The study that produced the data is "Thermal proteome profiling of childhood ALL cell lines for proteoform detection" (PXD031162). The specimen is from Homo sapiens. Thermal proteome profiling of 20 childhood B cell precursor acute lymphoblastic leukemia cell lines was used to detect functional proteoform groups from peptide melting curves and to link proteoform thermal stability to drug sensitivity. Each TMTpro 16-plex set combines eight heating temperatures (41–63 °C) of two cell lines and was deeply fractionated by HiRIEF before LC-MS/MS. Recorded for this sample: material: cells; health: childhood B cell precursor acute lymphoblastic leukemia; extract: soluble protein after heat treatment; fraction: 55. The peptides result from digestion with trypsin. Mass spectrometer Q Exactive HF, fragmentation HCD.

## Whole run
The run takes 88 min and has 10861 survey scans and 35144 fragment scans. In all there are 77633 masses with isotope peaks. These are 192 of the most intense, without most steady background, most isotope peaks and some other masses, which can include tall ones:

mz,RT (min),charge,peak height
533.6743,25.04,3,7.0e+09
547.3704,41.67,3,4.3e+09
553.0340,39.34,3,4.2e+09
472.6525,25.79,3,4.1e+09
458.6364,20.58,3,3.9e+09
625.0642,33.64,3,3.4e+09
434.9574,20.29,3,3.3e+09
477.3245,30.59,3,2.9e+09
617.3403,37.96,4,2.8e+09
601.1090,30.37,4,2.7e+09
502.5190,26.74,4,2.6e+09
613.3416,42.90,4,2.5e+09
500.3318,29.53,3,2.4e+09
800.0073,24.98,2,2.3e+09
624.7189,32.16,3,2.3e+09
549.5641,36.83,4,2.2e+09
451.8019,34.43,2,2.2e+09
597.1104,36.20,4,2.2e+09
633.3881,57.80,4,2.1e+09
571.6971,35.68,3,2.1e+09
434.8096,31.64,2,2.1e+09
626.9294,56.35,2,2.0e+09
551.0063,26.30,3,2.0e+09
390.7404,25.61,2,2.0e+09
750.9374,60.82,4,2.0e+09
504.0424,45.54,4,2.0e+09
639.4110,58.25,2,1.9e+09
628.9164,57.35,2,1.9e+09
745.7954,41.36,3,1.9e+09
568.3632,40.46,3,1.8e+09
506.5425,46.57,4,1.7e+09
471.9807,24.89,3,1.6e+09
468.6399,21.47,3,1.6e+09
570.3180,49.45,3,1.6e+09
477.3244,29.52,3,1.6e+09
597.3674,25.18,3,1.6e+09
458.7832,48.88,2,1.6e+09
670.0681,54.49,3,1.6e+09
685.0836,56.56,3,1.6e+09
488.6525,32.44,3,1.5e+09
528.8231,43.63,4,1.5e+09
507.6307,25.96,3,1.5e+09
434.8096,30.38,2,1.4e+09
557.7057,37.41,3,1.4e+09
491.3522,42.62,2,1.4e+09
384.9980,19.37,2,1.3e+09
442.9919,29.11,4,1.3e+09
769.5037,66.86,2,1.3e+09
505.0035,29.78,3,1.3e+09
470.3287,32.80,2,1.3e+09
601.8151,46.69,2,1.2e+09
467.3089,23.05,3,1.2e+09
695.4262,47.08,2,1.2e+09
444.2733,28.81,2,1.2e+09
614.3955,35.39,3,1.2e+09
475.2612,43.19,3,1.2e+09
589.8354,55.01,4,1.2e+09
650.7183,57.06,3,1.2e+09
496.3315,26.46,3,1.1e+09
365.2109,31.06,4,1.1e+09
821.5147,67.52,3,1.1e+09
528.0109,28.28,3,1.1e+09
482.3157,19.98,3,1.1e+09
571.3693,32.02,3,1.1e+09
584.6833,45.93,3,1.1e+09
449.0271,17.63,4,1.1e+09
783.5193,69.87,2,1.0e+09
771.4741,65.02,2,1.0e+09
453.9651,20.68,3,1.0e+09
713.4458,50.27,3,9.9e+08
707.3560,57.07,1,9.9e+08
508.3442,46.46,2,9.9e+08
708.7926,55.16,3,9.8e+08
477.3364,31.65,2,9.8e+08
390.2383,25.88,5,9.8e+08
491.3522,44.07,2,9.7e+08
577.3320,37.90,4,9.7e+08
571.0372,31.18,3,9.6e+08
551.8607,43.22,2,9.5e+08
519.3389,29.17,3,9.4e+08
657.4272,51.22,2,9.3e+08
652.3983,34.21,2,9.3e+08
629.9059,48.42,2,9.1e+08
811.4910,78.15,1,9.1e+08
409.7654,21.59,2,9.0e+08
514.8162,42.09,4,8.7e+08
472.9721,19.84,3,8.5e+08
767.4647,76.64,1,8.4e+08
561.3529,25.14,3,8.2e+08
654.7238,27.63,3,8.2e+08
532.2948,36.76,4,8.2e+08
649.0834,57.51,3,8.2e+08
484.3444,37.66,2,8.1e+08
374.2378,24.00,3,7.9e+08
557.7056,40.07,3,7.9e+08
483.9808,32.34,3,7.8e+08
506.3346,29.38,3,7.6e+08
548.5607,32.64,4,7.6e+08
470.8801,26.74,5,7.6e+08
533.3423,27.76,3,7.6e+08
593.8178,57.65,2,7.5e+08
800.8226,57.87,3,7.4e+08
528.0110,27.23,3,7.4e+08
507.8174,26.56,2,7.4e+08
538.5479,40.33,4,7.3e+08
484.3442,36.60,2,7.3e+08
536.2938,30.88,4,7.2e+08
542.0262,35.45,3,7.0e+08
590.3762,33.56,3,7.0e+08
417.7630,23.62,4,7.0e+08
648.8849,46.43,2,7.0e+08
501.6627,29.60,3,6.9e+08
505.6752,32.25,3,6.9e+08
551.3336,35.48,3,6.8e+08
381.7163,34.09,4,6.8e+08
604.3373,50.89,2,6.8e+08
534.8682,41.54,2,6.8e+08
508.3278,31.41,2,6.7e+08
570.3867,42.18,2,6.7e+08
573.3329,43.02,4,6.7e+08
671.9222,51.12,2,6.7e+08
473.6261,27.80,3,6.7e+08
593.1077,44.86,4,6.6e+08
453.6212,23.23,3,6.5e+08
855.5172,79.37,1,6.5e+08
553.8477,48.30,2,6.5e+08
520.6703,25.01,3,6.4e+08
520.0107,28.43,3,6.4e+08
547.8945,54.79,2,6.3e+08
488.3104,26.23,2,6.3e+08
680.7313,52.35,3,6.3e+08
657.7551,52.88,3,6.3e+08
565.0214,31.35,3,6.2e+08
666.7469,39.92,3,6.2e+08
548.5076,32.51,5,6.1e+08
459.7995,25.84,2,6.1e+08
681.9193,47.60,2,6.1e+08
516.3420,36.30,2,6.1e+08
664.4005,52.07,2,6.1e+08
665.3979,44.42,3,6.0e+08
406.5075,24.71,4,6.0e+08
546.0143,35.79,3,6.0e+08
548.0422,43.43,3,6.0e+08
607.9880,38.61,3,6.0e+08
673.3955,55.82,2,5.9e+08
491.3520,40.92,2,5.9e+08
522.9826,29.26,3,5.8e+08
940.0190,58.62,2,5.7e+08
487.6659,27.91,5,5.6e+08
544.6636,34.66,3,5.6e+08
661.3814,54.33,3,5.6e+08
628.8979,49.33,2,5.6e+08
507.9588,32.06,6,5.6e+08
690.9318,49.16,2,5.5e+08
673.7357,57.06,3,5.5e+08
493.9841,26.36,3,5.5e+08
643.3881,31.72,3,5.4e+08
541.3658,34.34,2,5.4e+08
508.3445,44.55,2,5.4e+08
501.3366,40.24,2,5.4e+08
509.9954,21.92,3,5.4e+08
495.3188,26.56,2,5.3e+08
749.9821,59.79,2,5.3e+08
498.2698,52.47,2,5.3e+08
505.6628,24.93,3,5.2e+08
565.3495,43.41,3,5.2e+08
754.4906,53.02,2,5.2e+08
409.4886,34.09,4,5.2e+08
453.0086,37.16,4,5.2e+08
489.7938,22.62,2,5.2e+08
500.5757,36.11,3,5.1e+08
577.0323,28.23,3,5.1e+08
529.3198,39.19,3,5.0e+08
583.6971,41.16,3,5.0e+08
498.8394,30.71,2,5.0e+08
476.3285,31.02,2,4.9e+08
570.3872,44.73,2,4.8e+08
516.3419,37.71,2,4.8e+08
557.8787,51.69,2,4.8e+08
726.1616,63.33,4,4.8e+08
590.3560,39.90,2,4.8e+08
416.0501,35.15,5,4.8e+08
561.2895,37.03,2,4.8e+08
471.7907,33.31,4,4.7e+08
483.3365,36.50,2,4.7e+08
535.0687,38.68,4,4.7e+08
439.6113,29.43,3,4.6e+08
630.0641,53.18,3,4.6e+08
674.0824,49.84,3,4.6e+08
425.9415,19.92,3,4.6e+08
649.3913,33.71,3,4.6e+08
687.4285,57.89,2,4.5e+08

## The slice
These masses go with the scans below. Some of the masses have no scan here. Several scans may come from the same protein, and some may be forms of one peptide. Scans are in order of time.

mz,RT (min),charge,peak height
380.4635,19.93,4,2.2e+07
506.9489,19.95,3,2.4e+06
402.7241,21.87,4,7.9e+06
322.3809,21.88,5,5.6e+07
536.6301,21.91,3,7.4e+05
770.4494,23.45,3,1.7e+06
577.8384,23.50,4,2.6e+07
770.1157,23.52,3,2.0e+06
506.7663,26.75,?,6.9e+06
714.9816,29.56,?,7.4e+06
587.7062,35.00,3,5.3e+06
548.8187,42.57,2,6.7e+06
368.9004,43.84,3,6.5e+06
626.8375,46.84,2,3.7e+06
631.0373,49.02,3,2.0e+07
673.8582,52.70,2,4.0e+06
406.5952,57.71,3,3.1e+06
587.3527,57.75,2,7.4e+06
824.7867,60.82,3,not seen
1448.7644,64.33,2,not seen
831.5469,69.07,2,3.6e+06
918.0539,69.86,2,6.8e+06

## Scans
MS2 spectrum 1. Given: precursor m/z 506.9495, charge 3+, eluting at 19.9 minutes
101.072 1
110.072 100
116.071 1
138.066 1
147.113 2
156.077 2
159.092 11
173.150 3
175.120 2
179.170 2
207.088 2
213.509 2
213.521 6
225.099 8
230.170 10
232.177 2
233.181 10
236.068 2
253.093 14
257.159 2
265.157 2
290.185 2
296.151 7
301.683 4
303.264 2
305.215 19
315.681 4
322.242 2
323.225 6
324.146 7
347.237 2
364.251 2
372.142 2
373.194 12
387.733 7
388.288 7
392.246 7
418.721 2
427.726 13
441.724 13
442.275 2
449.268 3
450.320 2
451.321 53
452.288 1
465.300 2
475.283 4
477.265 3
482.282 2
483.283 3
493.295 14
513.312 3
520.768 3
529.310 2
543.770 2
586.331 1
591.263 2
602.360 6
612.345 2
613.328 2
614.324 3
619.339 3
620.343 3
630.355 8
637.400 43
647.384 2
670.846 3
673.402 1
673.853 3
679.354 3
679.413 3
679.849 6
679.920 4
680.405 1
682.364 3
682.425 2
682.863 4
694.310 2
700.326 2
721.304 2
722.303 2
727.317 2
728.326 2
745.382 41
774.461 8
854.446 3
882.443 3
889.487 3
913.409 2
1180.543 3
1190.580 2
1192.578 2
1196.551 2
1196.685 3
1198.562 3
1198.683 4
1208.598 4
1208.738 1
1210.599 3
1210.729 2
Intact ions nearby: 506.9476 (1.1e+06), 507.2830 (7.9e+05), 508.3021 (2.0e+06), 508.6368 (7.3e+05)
Interpreted peaks: 451.32 = y(1), 637.40 = y(2), 774.46 = y(3), 387.73 = y(3)^2, 889.49 = y(4), 392.25 = b(1), 493.30 = b(2), 630.36 = b(3), 315.68 = b(3)^2, 745.38 = b(4), 373.19 = b(4)^2, 882.44 = b(5), 441.72 = b(5)^2, 475.28 = b(2)-H2O, 612.35 = b(3)-H2O, 364.25 = a(1), 465.30 = a(2), 602.36 = a(3), 854.45 = a(5), 225.10 = int. HD-CO, 253.09 = int. HD, 296.15 = int. HW-CO, 324.15 = int. HW, 110.07 = imm. H, 159.09 = imm. W, 305.22 = tag ion
Proposed peptide: [+304.2071]-STHDHWK[+304.2071]
Certainty: 99%
Protein: Inorganic pyrophosphatase (PPA1, Q15181)

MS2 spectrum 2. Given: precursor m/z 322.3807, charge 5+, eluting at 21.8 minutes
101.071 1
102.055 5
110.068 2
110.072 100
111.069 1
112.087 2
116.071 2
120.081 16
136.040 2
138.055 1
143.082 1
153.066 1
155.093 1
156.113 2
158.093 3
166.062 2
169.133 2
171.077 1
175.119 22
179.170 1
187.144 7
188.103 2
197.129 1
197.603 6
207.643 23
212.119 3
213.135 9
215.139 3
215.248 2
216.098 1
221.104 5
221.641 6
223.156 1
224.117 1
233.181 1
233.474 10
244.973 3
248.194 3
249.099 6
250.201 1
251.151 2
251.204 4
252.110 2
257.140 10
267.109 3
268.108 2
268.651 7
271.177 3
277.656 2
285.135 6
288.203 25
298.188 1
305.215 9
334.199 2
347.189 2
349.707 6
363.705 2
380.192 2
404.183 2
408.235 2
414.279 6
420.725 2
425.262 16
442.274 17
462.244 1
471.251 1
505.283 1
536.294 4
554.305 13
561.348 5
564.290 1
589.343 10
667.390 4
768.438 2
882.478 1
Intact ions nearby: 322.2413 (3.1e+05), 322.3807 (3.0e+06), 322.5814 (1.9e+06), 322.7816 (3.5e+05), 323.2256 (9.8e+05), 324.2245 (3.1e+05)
Interpreted peaks: 175.12 = y(1), 288.20 = y(2), 425.26 = y(3), 213.14 = y(3)^2, 554.31 = y(4), 277.66 = y(4)^2, 667.39 = y(5), 334.20 = y(5)^2, 768.44 = y(6), 882.48 = y(7), 442.27 = b(1), 221.64 = b(1)^2, 589.34 = b(2), 363.71 = b(3)^2, 420.73 = b(4)^2, 471.25 = b(5)^2, 158.09 = y(1)-NH3, 271.18 = y(2)-NH3, 408.24 = y(3)-NH3, 536.29 = y(4)-H2O, 268.65 = y(4)-H2O^2, 462.24 = b(5)-H2O^2, 414.28 = a(1), 561.35 = a(2), 187.14 = int. TL-CO, 188.10 = int. NT-CO, 197.13 = int. TL-H2O, 215.14 = int. TL, 216.10 = int. NT, 223.16 = int. HL-CO, 249.10 = int. EH-H2O, 251.15 = int. HL, 252.11 = int. HN, 257.14 = int. FH-CO, 267.11 = int. EH, 285.14 = int. FH, 380.19 = int. LEH, 102.06 = imm. E, 110.07 = imm. H, 112.09 = imm. R-NH3, 120.08 = imm. F, 305.22 = tag ion
Proposed peptide: [+304.2071]-HFHNTLEHLR
Certainty: 99%
Protein: Vacuolar protein sorting-associated protein 35 (VPS35, Q96QK1)

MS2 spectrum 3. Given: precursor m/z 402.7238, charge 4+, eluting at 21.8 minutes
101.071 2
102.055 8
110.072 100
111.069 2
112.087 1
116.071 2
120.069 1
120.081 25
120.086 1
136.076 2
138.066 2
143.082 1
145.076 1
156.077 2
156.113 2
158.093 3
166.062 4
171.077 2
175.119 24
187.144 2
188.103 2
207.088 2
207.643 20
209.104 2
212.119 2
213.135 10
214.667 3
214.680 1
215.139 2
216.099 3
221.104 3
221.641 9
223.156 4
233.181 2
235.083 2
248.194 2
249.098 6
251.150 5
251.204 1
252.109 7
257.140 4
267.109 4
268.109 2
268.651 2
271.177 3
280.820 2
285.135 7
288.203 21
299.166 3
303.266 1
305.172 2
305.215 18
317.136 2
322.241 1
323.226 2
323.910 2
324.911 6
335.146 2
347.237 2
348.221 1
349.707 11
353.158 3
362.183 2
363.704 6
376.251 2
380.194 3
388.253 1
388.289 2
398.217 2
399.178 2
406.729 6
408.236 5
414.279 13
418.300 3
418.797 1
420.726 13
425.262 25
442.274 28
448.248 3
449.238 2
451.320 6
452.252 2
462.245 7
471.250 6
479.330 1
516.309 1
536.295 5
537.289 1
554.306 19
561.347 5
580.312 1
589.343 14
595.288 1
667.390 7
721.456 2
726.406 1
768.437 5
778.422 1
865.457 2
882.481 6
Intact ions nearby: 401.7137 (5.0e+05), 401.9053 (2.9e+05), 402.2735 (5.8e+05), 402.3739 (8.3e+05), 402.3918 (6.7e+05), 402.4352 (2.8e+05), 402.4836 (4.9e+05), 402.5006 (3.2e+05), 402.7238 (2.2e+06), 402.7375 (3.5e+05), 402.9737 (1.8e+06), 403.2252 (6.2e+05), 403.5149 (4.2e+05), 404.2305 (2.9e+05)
Same neutral mass as scan 2, in a different charge state and at about the same time. Shared peaks include that scan's y(1), y(2), y(3), y(3)^2, y(4), y(5), y(6) and y(7).
Interpreted peaks: 175.12 = y(1), 288.20 = y(2), 425.26 = y(3), 213.14 = y(3)^2, 554.31 = y(4), 667.39 = y(5), 768.44 = y(6), 882.48 = y(7), 442.27 = b(1), 221.64 = b(1)^2, 589.34 = b(2), 726.41 = b(3), 363.70 = b(3)^2, 420.73 = b(4)^2, 280.82 = b(4)^3, 471.25 = b(5)^2, 158.09 = y(1)-NH3, 271.18 = y(2)-NH3, 408.24 = y(3)-NH3, 536.30 = y(4)-H2O, 268.65 = y(4)-H2O^2, 865.46 = y(7)-NH3, 462.25 = b(5)-H2O^2, 414.28 = a(1), 561.35 = a(2), 187.14 = int. TL-CO, 188.10 = int. NT-CO, 215.14 = int. TL, 216.10 = int. NT, 223.16 = int. HL-CO, 249.10 = int. EH-H2O, 251.15 = int. HL, 252.11 = int. HN, 257.14 = int. FH-CO, 267.11 = int. EH, 285.14 = int. FH, 335.15 = int. HNT-H2O, 353.16 = int. HNT, 362.18 = int. LEH-H2O, 380.19 = int. LEH, 399.18 = int. FHN, 102.06 = imm. E, 110.07 = imm. H, 112.09 = imm. R-NH3, 120.08 = imm. F, 305.22 = tag ion
Proposed peptide: [+304.2071]-HFHNTLEHLR
Certainty: 99%
Protein: Vacuolar protein sorting-associated protein 35 (VPS35, Q96QK1)

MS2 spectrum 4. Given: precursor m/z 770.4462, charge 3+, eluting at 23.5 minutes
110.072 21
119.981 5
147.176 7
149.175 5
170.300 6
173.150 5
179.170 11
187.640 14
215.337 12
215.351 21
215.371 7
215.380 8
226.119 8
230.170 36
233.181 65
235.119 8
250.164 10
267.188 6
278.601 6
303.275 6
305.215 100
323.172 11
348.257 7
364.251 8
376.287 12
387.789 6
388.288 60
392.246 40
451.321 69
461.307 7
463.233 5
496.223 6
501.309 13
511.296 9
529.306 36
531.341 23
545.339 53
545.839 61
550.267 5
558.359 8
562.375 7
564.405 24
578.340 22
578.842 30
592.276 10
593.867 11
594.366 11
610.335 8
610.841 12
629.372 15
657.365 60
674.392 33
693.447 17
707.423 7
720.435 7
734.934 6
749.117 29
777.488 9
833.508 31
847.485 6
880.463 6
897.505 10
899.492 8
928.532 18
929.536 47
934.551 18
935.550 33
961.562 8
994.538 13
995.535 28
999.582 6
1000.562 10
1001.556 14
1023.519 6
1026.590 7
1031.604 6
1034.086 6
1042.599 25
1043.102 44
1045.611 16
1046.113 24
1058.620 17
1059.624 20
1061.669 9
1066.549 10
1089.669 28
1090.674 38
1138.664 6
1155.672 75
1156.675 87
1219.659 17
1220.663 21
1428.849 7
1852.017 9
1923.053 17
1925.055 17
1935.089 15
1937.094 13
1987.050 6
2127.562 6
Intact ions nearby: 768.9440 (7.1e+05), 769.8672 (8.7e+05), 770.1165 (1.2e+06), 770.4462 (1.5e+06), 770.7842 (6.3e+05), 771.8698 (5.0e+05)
Interpreted peaks: 451.32 = y(1), 564.41 = y(2), 693.45 = y(3), 897.51 = y(5), 1219.66 = y(8), 610.34 = y(8)^2, 392.25 = b(1), 529.31 = b(2), 657.37 = b(3), 1089.67 = b(4), 545.34 = b(4)^2, 593.87 = b(5)^2, 734.93 = b(8)^2, 833.51 = y(5)-CH4SO, 961.56 = y(6)-CH4SO, 1058.62 = y(7)-CH4SO, 1155.67 = y(8)-CH4SO, 578.34 = y(8)-CH4SO^2, 511.30 = b(2)-H2O, 364.25 = a(1), 501.31 = a(2), 629.37 = a(3), 1061.67 = a(4), 323.17 = int. PPQ, 110.07 = imm. H, 305.22 = tag ion, 545.84 = b(4)^2 13C, 578.84 = y(8)-CH4SO^2 13C, 594.37 = b(5)^2 13C, 610.84 = y(8)^2 13C, 1059.62 = y(7)-CH4SO 13C, 1090.67 = b(4) 13C, 1156.68 = y(8)-CH4SO 13C, 1220.66 = y(8) 13C
Proposed peptide: [+304.2071]-SHQK[+304.2071]PPQGM[+15.9949]EIK[+304.2071] with an M+1 precursor
Certainty: 98%
Protein: Phosphoacetylglucosamine mutase (PGM3, O95394)

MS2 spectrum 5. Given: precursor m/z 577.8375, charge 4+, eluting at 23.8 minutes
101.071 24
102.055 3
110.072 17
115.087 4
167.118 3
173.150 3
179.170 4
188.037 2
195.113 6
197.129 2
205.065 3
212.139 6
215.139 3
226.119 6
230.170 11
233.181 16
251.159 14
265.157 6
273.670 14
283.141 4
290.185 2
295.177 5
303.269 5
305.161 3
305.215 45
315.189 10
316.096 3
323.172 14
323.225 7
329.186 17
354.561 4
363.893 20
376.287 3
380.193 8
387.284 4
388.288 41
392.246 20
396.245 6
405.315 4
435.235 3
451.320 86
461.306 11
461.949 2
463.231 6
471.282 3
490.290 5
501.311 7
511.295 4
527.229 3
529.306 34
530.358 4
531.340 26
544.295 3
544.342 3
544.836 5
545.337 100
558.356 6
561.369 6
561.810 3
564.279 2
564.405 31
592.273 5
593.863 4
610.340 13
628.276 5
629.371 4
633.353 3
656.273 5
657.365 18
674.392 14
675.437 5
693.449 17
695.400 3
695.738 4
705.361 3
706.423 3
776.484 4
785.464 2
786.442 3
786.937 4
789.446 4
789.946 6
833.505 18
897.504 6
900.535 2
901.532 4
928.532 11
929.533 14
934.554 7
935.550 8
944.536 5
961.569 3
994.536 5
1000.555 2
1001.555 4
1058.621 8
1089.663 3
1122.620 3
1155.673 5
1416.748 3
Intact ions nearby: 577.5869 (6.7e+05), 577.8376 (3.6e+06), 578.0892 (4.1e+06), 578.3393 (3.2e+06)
Interpreted peaks: 451.32 = y(1), 564.41 = y(2), 693.45 = y(3), 897.50 = y(5), 1122.62 = y(7), 561.81 = y(7)^2, 610.34 = y(8)^2, 392.25 = b(1), 529.31 = b(2), 265.16 = b(2)^2, 657.37 = b(3), 329.19 = b(3)^2, 1089.66 = b(4), 545.34 = b(4)^2, 363.89 = b(4)^3, 593.86 = b(5)^2, 396.25 = b(5)^3, 706.42 = b(7)^2, 471.28 = b(7)^3, 490.29 = b(8)^3, 675.44 = y(3)-H2O, 776.48 = y(4)-CH4SO, 833.51 = y(5)-CH4SO, 961.57 = y(6)-CH4SO, 1058.62 = y(7)-CH4SO, 1155.67 = y(8)-CH4SO, 511.30 = b(2)-H2O, 501.31 = a(2), 629.37 = a(3), 167.12 = int. PP-CO, 195.11 = int. PP, 205.07 = int. GM[+15.9949], 226.12 = int. PQ, 283.14 = int. PQG, 323.17 = int. PPQ, 380.19 = int. PPQG, 527.23 = int. PPQGM[+15.9949], 561.37 = int. QK[+304.2071], 656.27 = int. PPQGM[+15.9949]E, 101.07 = imm. Q, 102.06 = imm. E, 110.07 = imm. H, 305.22 = tag ion
Proposed peptide: [+304.2071]-SHQK[+304.2071]PPQGM[+15.9949]EIK[+304.2071]
Certainty: 99%
Protein: Phosphoacetylglucosamine mutase (PGM3, O95394)

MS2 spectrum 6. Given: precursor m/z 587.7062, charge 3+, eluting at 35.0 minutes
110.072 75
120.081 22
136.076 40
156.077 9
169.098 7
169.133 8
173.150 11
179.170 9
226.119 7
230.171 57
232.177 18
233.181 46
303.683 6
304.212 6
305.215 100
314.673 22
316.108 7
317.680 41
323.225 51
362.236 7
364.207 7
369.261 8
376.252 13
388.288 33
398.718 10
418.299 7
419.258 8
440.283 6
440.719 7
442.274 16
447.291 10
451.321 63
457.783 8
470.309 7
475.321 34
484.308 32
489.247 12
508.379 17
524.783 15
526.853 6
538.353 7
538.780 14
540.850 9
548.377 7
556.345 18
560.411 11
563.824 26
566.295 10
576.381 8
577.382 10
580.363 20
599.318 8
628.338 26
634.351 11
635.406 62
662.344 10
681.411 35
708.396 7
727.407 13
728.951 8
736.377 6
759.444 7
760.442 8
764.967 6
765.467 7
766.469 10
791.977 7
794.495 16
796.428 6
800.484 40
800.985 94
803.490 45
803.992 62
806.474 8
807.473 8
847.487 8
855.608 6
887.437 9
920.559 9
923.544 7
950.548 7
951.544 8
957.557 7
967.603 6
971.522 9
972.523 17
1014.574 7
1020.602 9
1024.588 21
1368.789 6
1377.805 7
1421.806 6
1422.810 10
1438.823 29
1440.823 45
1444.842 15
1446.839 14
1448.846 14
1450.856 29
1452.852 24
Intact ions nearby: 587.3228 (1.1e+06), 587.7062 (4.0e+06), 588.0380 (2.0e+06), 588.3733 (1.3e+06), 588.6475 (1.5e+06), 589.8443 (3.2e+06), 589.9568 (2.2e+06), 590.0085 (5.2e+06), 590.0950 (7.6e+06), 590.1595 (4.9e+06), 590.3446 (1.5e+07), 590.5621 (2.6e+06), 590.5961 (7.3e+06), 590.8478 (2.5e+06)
Interpreted peaks: no ion series assigned
Proposed peptide: none found

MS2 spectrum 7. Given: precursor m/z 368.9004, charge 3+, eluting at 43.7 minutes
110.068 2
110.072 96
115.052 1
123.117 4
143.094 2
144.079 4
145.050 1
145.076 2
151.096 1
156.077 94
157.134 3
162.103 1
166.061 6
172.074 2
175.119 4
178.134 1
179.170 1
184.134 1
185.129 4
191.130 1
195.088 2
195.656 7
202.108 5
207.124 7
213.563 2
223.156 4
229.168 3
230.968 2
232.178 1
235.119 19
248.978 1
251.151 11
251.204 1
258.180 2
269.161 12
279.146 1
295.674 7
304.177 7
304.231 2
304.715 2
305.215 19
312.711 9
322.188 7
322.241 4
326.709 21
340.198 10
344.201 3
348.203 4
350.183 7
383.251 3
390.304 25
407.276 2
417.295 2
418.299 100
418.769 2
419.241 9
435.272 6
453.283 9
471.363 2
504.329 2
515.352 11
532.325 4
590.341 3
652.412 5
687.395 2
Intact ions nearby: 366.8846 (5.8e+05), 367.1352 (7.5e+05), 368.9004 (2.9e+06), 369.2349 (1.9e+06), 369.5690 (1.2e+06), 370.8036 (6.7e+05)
Interpreted peaks: 156.08 = y(1), 269.16 = y(2), 340.20 = y(3), 453.28 = y(4), 590.34 = y(5), 295.67 = y(5)^2, 687.40 = y(6), 344.20 = y(6)^2, 418.30 = b(1), 515.35 = b(2), 652.41 = b(3), 326.71 = b(3)^2, 383.25 = b(4)^2, 418.77 = b(5)^2, 251.15 = y(2)-H2O, 322.19 = y(3)-H2O, 435.27 = y(4)-H2O, 390.30 = a(1), 157.13 = int. LA-CO, 185.13 = int. LA, 207.12 = int. PH-CO, 235.12 = int. PH, 348.20 = int. PHL, 419.24 = int. PHLA, 532.33 = int. PHLAI, 110.07 = imm. H, 305.22 = tag ion
Proposed peptide: [+304.2071]-IPHLAIH
Certainty: 50%
Competing matches: [+304.2071]-LPHLALH, 50%
Protein: Aspartyl aminopeptidase (DNPEP, Q9ULA0) (or a close relative)

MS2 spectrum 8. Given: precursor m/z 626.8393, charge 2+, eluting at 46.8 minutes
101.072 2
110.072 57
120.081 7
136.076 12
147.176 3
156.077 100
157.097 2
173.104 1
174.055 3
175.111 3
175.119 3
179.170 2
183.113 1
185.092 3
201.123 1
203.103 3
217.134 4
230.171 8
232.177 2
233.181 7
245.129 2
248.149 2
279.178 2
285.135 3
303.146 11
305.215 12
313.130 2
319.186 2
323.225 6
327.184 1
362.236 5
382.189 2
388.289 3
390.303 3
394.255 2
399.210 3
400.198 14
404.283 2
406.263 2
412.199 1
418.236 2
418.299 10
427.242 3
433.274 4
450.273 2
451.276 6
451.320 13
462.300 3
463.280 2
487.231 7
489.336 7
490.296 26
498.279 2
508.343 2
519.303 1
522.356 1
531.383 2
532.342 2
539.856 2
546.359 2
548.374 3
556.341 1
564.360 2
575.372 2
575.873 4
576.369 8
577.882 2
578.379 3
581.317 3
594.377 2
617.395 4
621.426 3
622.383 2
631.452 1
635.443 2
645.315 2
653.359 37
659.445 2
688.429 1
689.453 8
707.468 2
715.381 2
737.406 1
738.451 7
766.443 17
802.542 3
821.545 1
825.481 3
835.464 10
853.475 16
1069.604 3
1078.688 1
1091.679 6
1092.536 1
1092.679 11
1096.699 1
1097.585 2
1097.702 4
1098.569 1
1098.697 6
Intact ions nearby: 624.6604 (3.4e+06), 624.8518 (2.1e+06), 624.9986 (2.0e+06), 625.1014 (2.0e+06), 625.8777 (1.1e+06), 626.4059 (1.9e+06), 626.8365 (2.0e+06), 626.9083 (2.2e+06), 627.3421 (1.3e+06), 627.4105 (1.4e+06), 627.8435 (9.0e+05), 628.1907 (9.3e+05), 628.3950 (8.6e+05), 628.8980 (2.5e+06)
Interpreted peaks: 156.08 = y(1), 303.15 = y(2), 400.20 = y(3), 487.23 = y(4), 382.19 = y(6)^2, 362.24 = b(1), 490.30 = b(2), 653.36 = b(3), 766.44 = b(4), 853.48 = b(5), 285.14 = y(2)-H2O, 835.46 = b(5)-H2O, 462.30 = a(2), 738.45 = a(4), 825.48 = a(5), 157.10 = int. SP-CO, 183.11 = int. IS-H2O, 185.09 = int. SP, 201.12 = int. IS, 217.13 = int. PF-CO, 245.13 = int. PF, 101.07 = imm. Q, 110.07 = imm. H, 120.08 = imm. F, 136.08 = imm. Y, 305.22 = tag ion
Proposed peptide: [+304.2071]-GQYISPFH
Certainty: 99%
Protein: Inorganic pyrophosphatase (PPA1, Q15181)

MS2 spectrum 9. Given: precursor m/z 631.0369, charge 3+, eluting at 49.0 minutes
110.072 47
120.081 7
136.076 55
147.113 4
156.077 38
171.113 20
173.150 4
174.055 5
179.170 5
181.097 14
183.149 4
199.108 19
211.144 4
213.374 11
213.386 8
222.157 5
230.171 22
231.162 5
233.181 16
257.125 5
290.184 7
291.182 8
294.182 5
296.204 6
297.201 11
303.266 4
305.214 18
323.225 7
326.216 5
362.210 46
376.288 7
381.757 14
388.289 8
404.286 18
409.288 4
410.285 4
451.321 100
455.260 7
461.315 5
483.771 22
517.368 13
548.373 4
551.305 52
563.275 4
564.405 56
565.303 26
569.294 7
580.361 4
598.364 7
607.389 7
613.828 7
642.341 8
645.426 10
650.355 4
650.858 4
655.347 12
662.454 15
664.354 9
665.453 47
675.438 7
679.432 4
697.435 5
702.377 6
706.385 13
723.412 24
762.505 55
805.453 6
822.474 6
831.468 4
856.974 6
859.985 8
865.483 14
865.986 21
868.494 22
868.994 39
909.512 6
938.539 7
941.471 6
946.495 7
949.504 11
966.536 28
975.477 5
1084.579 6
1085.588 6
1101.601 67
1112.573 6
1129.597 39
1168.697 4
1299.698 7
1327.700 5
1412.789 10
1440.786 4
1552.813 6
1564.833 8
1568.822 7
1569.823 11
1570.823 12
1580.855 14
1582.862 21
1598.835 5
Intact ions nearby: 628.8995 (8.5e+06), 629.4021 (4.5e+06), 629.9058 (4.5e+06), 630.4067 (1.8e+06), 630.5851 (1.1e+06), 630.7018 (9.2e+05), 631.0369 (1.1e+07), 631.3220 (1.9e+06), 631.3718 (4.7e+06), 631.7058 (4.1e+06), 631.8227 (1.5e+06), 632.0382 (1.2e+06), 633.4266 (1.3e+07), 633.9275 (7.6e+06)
Interpreted peaks: 451.32 = y(1), 564.41 = y(2), 665.45 = y(3), 762.51 = y(4), 381.76 = y(4)^2, 1168.70 = y(8), 461.32 = b(1), 231.16 = b(1)^2, 723.41 = b(3), 362.21 = b(3)^2, 822.47 = b(4), 909.51 = b(5), 455.26 = b(5)^2, 966.54 = b(6), 483.77 = b(6)^2, 1129.60 = b(7), 565.30 = b(7)^2, 613.83 = b(8)^2, 1327.70 = b(9), 664.35 = b(9)^2, 1440.79 = b(10), 1412.79 = y(10)-H2O, 706.39 = b(3)-NH3, 805.45 = b(4)-NH3, 949.50 = b(6)-NH3, 1112.57 = b(7)-NH3, 655.35 = b(9)-H2O^2, 938.54 = a(6), 1101.60 = a(7), 1299.70 = a(9), 171.11 = int. PT-CO, 181.10 = int. PT-H2O, 199.11 = int. PT, 120.08 = imm. F, 136.08 = imm. Y, 305.21 = tag ion
Proposed peptide: [+304.2071]-RFDVSGYPTLK[+304.2071]
Certainty: 50%
Competing matches: [+304.2071]-RFDVSGYPTIK[+304.2071], 50%
Protein: Protein disulfide-isomerase A4 (PDIA4, P13667)

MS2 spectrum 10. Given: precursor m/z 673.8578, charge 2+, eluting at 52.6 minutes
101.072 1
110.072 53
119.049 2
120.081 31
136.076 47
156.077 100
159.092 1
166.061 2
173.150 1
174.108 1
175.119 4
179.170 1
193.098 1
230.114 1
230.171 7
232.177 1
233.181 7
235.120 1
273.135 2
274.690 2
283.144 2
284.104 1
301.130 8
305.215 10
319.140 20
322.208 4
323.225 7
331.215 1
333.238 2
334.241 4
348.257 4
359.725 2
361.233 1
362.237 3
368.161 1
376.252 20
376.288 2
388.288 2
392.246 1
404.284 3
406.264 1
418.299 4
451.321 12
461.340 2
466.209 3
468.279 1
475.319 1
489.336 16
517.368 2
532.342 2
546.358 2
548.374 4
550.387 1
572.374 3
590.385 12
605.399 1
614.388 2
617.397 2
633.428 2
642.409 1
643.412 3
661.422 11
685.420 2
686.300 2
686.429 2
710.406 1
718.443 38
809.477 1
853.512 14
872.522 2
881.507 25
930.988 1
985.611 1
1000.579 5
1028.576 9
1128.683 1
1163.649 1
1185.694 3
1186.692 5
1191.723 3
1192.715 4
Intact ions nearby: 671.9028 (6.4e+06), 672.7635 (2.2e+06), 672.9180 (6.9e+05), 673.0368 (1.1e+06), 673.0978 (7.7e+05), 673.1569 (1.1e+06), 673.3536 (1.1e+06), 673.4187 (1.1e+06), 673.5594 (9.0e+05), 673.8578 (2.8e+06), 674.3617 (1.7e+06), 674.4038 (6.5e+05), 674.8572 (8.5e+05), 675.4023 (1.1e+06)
Interpreted peaks: 156.08 = y(1), 319.14 = y(2), 466.21 = y(3), 686.30 = y(5), 376.25 = b(1), 489.34 = b(2), 590.39 = b(3), 661.42 = b(4), 718.44 = b(5), 881.51 = b(6), 1028.58 = b(7), 301.13 = y(2)-H2O, 572.37 = b(3)-H2O, 643.41 = b(4)-H2O, 348.26 = a(1), 461.34 = a(2), 633.43 = a(4), 853.51 = a(6), 1000.58 = a(7), 230.11 = int. TAG, 368.16 = int. GYF, 110.07 = imm. H, 120.08 = imm. F, 136.08 = imm. Y, 305.22 = tag ion
Proposed peptide: [+304.2071]-AITAGYFYH
Certainty: 99%
Protein: Pre-mRNA-splicing factor ATP-dependent RNA helicase DHX16 (DHX16, O60231)

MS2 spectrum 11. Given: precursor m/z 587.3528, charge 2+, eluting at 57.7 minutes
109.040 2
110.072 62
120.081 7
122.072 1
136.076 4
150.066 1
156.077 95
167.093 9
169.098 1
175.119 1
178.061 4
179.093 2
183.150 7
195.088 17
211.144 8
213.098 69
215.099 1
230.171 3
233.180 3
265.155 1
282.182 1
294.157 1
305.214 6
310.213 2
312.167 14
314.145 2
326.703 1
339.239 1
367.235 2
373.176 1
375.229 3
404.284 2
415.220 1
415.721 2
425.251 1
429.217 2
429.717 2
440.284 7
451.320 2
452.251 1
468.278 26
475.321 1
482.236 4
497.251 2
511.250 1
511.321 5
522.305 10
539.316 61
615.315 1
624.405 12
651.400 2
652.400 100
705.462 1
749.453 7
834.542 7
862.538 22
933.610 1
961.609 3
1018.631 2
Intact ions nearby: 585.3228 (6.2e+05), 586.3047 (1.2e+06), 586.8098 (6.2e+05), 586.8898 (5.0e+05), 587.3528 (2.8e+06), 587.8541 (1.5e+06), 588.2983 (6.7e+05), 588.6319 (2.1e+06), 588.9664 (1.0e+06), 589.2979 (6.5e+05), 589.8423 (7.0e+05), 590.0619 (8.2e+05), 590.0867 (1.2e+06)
Interpreted peaks: 156.08 = y(1), 213.10 = y(2), 312.17 = y(3), 425.25 = y(4), 522.31 = y(5), 468.28 = b(1), 539.32 = b(2), 652.40 = b(3), 749.45 = b(4), 862.54 = b(5), 961.61 = b(6), 1018.63 = b(7), 195.09 = y(2)-H2O, 294.16 = y(3)-H2O, 440.28 = a(1), 511.32 = a(2), 624.41 = a(3), 834.54 = a(5), 933.61 = a(6), 183.15 = int. LP-CO, 211.14 = int. LP, 282.18 = int. ALP, 310.21 = int. PLV, 367.24 = int. PLVG, 110.07 = imm. H, 136.08 = imm. Y, 305.21 = tag ion
Proposed peptide: [+304.2071]-YALPLVGH
Certainty: 99%
Protein: Protein disulfide-isomerase A4 (PDIA4, P13667)

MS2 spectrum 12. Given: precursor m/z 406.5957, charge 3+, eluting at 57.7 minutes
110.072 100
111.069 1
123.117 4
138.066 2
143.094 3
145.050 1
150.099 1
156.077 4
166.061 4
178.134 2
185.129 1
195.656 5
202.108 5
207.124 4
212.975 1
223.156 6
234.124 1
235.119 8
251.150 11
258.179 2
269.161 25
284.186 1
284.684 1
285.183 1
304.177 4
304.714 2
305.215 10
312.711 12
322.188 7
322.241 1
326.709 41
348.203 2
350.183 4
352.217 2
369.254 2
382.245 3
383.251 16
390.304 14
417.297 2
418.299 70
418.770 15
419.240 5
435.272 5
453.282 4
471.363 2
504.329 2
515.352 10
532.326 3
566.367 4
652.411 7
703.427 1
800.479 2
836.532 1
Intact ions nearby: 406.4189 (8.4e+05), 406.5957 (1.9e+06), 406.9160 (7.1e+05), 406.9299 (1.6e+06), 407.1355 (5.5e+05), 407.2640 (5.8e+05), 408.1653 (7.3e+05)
Interpreted peaks: 269.16 = y(2), 382.25 = y(3), 453.28 = y(4), 566.37 = y(5), 703.43 = y(6), 352.22 = y(6)^2, 800.48 = y(7), 418.30 = b(1), 515.35 = b(2), 652.41 = b(3), 326.71 = b(3)^2, 383.25 = b(4)^2, 836.53 = b(5), 418.77 = b(5)^2, 251.15 = y(2)-H2O, 435.27 = y(4)-H2O, 390.30 = a(1), 185.13 = int. LA, 207.12 = int. PH-CO, 235.12 = int. PH, 322.19 = int. HLA, 348.20 = int. PHL, 419.24 = int. PHLA, 532.33 = int. PHLAI, 110.07 = imm. H, 305.22 = tag ion
Proposed peptide: [+304.2071]-IPHLAIHL
Certainty: 50%
Competing matches: [+304.2071]-LPHLALHL, 50%
Protein: Aspartyl aminopeptidase (DNPEP, Q9ULA0) (or a close relative)

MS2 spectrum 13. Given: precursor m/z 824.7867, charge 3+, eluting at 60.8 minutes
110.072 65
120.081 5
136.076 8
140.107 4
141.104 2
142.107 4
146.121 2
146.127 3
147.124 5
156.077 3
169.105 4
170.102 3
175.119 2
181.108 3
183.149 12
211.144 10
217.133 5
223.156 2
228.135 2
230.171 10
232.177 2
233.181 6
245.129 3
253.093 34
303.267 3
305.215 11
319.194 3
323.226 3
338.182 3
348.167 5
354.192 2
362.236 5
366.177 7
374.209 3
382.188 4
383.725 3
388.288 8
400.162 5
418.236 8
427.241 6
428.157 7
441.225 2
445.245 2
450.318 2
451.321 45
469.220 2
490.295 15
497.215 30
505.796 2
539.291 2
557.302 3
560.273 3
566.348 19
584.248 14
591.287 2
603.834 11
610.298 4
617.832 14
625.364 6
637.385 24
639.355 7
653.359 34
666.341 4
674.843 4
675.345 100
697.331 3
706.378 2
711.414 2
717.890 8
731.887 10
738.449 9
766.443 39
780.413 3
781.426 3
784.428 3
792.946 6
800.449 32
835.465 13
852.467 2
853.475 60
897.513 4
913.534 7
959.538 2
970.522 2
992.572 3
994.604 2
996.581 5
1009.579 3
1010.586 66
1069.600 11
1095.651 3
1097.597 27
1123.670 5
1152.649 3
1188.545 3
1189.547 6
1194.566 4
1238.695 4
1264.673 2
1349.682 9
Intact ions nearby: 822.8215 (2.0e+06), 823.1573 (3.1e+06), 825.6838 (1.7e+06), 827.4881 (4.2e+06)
Relative to scan 8, the neutral mass is about 1219.67 Da heavier. Recurring here: scan 8's b(1), b(2), b(3), b(4) and b(5).
Interpreted peaks: 451.32 = y(1), 566.35 = y(2), 637.39 = y(3), 319.19 = y(3)^2, 800.45 = y(4), 913.53 = y(5), 1010.59 = y(6), 505.80 = y(6)^2, 1123.67 = y(7), 1238.70 = y(8), 362.24 = b(1), 490.30 = b(2), 653.36 = b(3), 766.44 = b(4), 853.48 = b(5), 1097.60 = b(7), 617.83 = b(8)^2, 1349.68 = b(9), 675.35 = b(9)^2, 731.89 = b(10)^2, 780.41 = b(11)^2, 992.57 = y(6)-H2O, 835.47 = b(5)-H2O, 666.34 = b(9)-H2O^2, 625.36 = a(3), 738.45 = a(4), 1069.60 = a(7), 183.15 = int. IP-CO, 211.14 = int. IP, 217.13 = int. PF-CO, 245.13 = int. PF, 253.09 = int. HD, 366.18 = int. HDI, 374.21 = int. PIY, 382.19 = int. PFH, 400.16 = int. FHD, 445.25 = int. ISPF, 469.22 = int. SPFH, 497.22 = int. PFHD, 560.27 = int. PIYAD, 610.30 = int. PFHDI, 110.07 = imm. H, 120.08 = imm. F, 136.08 = imm. Y, 305.22 = tag ion
Proposed peptide: [+304.2071]-GQYISPFHDIPIYADK[+304.2071]
Certainty: 99%
Protein: Inorganic pyrophosphatase (PPA1, Q15181)

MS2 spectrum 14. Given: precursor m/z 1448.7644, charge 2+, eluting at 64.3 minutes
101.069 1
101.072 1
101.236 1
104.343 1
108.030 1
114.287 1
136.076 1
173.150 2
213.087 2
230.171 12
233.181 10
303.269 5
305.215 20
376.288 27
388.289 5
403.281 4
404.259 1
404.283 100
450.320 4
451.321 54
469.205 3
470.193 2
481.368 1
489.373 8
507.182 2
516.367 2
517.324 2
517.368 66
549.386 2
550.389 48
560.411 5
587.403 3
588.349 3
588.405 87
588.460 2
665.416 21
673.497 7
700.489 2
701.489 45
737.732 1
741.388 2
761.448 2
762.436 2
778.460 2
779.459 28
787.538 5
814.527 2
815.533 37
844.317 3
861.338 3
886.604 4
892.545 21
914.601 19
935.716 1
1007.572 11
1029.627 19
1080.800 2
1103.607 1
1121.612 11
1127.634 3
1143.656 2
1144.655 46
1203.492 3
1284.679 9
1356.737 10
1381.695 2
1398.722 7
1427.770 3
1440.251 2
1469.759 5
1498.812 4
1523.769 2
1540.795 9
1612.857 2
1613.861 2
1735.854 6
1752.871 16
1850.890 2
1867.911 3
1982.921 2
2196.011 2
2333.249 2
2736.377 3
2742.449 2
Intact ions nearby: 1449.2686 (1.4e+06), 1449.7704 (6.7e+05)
Interpreted peaks: 451.32 = y(1), 550.39 = y(2), 665.42 = y(3), 779.46 = y(4), 892.55 = y(5), 1007.57 = y(6), 1121.61 = y(7), 1284.68 = y(8), 1398.72 = y(9), 1469.76 = y(10), 1540.80 = y(11), 1752.87 = y(13), 1867.91 = y(14), 1982.92 = y(15), 404.28 = b(1), 517.37 = b(2), 588.41 = b(3), 701.49 = b(4), 815.53 = b(5), 914.60 = b(6), 1029.63 = b(7), 1144.66 = b(8), 1356.74 = b(10), 1427.77 = b(11), 1498.81 = b(12), 1612.86 = b(13), 761.45 = y(4)-H2O, 762.44 = y(4)-NH3, 1103.61 = y(7)-H2O, 1381.70 = y(9)-NH3, 1523.77 = y(11)-NH3, 1735.85 = y(13)-NH3, 1850.89 = y(14)-NH3, 1127.63 = b(8)-NH3, 376.29 = a(1), 489.37 = a(2), 560.41 = a(3), 673.50 = a(4), 787.54 = a(5), 886.60 = a(6), 1440.25 = p-NH3^2, 213.09 = int. DP, 469.21 = int. PDAAN, 507.18 = int. NYND, 136.08 = imm. Y, 305.22 = tag ion, 1613.86 = b(13) 13C
Proposed peptide: [+304.2071]-VIAINVDDPDAANYNDINDVK[+304.2071]
Certainty: 99%
Protein: Inorganic pyrophosphatase (PPA1, Q15181)

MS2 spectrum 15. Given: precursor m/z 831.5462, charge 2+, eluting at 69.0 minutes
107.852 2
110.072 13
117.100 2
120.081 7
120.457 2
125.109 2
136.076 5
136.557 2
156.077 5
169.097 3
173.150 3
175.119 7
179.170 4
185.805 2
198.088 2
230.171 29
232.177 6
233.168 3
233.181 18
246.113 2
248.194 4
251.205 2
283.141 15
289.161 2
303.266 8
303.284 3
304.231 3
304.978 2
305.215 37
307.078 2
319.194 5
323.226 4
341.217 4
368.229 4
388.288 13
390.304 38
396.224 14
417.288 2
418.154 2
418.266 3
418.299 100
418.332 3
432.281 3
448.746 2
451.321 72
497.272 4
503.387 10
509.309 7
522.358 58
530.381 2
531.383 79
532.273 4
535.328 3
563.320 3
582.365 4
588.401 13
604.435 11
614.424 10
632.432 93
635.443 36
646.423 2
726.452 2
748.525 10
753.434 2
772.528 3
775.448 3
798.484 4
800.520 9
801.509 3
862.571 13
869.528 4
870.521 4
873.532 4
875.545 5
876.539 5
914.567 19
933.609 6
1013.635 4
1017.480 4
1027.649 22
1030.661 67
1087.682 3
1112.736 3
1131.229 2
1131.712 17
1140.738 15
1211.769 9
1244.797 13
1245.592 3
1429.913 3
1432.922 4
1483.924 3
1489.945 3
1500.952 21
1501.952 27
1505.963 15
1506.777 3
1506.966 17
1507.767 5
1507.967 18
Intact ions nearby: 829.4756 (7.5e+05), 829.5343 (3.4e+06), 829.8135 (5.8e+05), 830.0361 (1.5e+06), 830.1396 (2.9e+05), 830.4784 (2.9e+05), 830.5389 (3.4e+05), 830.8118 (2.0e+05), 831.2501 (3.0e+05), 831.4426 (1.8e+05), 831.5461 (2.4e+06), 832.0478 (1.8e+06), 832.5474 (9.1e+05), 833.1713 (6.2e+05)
Interpreted peaks: 451.32 = y(1), 522.36 = y(2), 635.44 = y(3), 748.53 = y(4), 862.57 = y(5), 933.61 = y(6), 1030.66 = y(7), 1131.71 = y(8), 1244.80 = y(9), 418.30 = b(1), 531.38 = b(2), 632.43 = b(3), 800.52 = b(5), 914.57 = b(6), 1027.65 = b(7), 1140.74 = b(8), 1211.77 = b(9), 1013.64 = y(7)-NH3, 614.42 = b(3)-H2O, 390.30 = a(1), 503.39 = a(2), 604.44 = a(3), 772.53 = a(5), 1112.74 = a(8), 169.10 = int. PA, 283.14 = int. PAN, 341.22 = int. NLL, 396.22 = int. PANL, 509.31 = int. PANLL, 305.22 = tag ion
Proposed peptide: [+304.2071]-LLTPANLLAK[+304.2071]
Certainty: 99%
Protein: RuvB-like 1 (RUVBL1, Q9Y265)

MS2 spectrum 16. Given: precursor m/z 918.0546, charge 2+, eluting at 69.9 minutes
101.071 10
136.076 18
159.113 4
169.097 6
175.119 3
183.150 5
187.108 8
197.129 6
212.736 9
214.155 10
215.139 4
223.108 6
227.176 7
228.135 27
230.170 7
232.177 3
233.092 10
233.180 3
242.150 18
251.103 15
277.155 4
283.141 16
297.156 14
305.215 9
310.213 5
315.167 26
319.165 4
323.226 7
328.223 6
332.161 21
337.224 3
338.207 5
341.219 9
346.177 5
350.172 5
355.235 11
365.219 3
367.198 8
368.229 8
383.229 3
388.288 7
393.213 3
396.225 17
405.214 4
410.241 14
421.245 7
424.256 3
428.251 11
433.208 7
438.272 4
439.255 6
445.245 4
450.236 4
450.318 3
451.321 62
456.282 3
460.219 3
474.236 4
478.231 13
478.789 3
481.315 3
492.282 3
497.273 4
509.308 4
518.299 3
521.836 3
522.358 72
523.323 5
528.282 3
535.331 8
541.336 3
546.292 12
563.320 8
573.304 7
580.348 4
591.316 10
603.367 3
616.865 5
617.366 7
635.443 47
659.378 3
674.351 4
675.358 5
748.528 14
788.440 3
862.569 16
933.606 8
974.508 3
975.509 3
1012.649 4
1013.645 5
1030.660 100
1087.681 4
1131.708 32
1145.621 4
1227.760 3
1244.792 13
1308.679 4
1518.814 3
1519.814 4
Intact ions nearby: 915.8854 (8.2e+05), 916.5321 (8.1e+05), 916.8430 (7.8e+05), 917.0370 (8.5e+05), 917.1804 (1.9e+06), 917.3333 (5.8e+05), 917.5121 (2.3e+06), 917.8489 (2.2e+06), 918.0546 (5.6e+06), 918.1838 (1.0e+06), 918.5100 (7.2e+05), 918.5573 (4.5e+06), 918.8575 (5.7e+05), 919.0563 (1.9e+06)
Against scan 15, the neutral mass is about 173.02 Da heavier. The peaks in common include that scan's y(2), y(3), y(4), y(5), y(6), y(7), y(8) and y(9). Moved by the same mass: scan 15's b(1) to 591.32 (b(5) here).
Interpreted peaks: 451.32 = y(1), 522.36 = y(2), 635.44 = y(3), 748.53 = y(4), 862.57 = y(5), 933.61 = y(6), 1030.66 = y(7), 1131.71 = y(8), 1244.79 = y(9), 251.10 = b(2), 350.17 = b(3), 478.23 = b(4), 591.32 = b(5), 1227.76 = y(9)-NH3, 233.09 = b(2)-H2O, 332.16 = b(3)-H2O, 460.22 = b(4)-H2O, 573.30 = b(5)-H2O, 223.11 = a(2), 450.24 = a(4), 563.32 = a(5), 159.11 = int. SV-CO, 169.10 = int. PA, 187.11 = int. SV, 197.13 = int. LT-H2O, 214.16 = int. QL-CO, 215.14 = int. LT, 227.18 = int. LL, 228.14 = int. VQ, 242.15 = int. QL, 283.14 = int. PAN, 297.16 = int. SVQ-H2O, 310.21 = int. LLT-H2O, 315.17 = int. SVQ, 328.22 = int. LLT, 341.22 = int. VQL, 355.24 = int. QLL, 383.23 = int. LTPA, 396.23 = int. PANL, 428.25 = int. SVQL, 456.28 = int. QLLT, 509.31 = int. PANLL, 580.35 = int. PANLLA, 101.07 = imm. Q, 136.08 = imm. Y, 305.22 = tag ion
Proposed peptide: YSVQLLTPANLLAK[+304.2071]
Certainty: 99%
Protein: RuvB-like 1 (RUVBL1, Q9Y265)

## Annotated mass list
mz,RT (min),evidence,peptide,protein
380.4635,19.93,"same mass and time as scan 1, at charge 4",[+304.2071]-STHDHWK[+304.2071],PPA1
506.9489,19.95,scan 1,[+304.2071]-STHDHWK[+304.2071],PPA1
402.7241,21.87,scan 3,[+304.2071]-HFHNTLEHLR,VPS35
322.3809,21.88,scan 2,[+304.2071]-HFHNTLEHLR,VPS35
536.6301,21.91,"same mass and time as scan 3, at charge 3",[+304.2071]-HFHNTLEHLR,VPS35
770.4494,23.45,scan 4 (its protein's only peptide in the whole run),[+304.2071]-SHQK[+304.2071]PPQGM[+15.9949]EIK[+304.2071] with an M+1 precursor,PGM3 (rests on one peptide)
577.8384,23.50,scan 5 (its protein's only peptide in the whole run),[+304.2071]-SHQK[+304.2071]PPQGM[+15.9949]EIK[+304.2071],PGM3 (rests on one peptide)
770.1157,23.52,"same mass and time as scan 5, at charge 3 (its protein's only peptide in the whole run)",[+304.2071]-SHQK[+304.2071]PPQGM[+15.9949]EIK[+304.2071],PGM3 (rests on one peptide)
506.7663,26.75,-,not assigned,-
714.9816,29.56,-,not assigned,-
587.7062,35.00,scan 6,not assigned,-
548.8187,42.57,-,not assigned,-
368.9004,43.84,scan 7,[+304.2071]-IPHLAIH (I or L uncertain),DNPEP (or a close relative)
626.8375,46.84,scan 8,[+304.2071]-GQYISPFH,PPA1
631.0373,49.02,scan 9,[+304.2071]-RFDVSGYPTLK[+304.2071] (I or L uncertain),PDIA4
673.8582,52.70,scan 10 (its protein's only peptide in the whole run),[+304.2071]-AITAGYFYH,DHX16 (rests on one peptide)
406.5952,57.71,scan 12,[+304.2071]-IPHLAIHL (I or L uncertain),DNPEP (or a close relative)
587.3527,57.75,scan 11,[+304.2071]-YALPLVGH,PDIA4
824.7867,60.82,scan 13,[+304.2071]-GQYISPFHDIPIYADK[+304.2071],PPA1
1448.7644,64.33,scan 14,[+304.2071]-VIAINVDDPDAANYNDINDVK[+304.2071],PPA1
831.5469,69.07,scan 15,[+304.2071]-LLTPANLLAK[+304.2071],RUVBL1
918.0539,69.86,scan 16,YSVQLLTPANLLAK[+304.2071],RUVBL1

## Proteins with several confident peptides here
- Scans 1, 8, 13 and 14: 4 peptides of Inorganic pyrophosphatase (PPA1, Q15181). These scans cover residues 26-41, 156-176 and 222-228 of its 289 residues.
- Scans 7 and 12: 2 peptides of Aspartyl aminopeptidase (DNPEP, Q9ULA0). These scans cover residues 174-181 of its 485 residues. Each could also come from a close relative.
- Scans 9 and 11: 2 peptides of Protein disulfide-isomerase A4 (PDIA4, P13667). These scans cover residues 131-141 and 392-399 of its 645 residues.
- Scans 15 and 16: 2 peptides of RuvB-like 1 (RUVBL1, Q9Y265). These scans cover residues 405-418 of its 456 residues.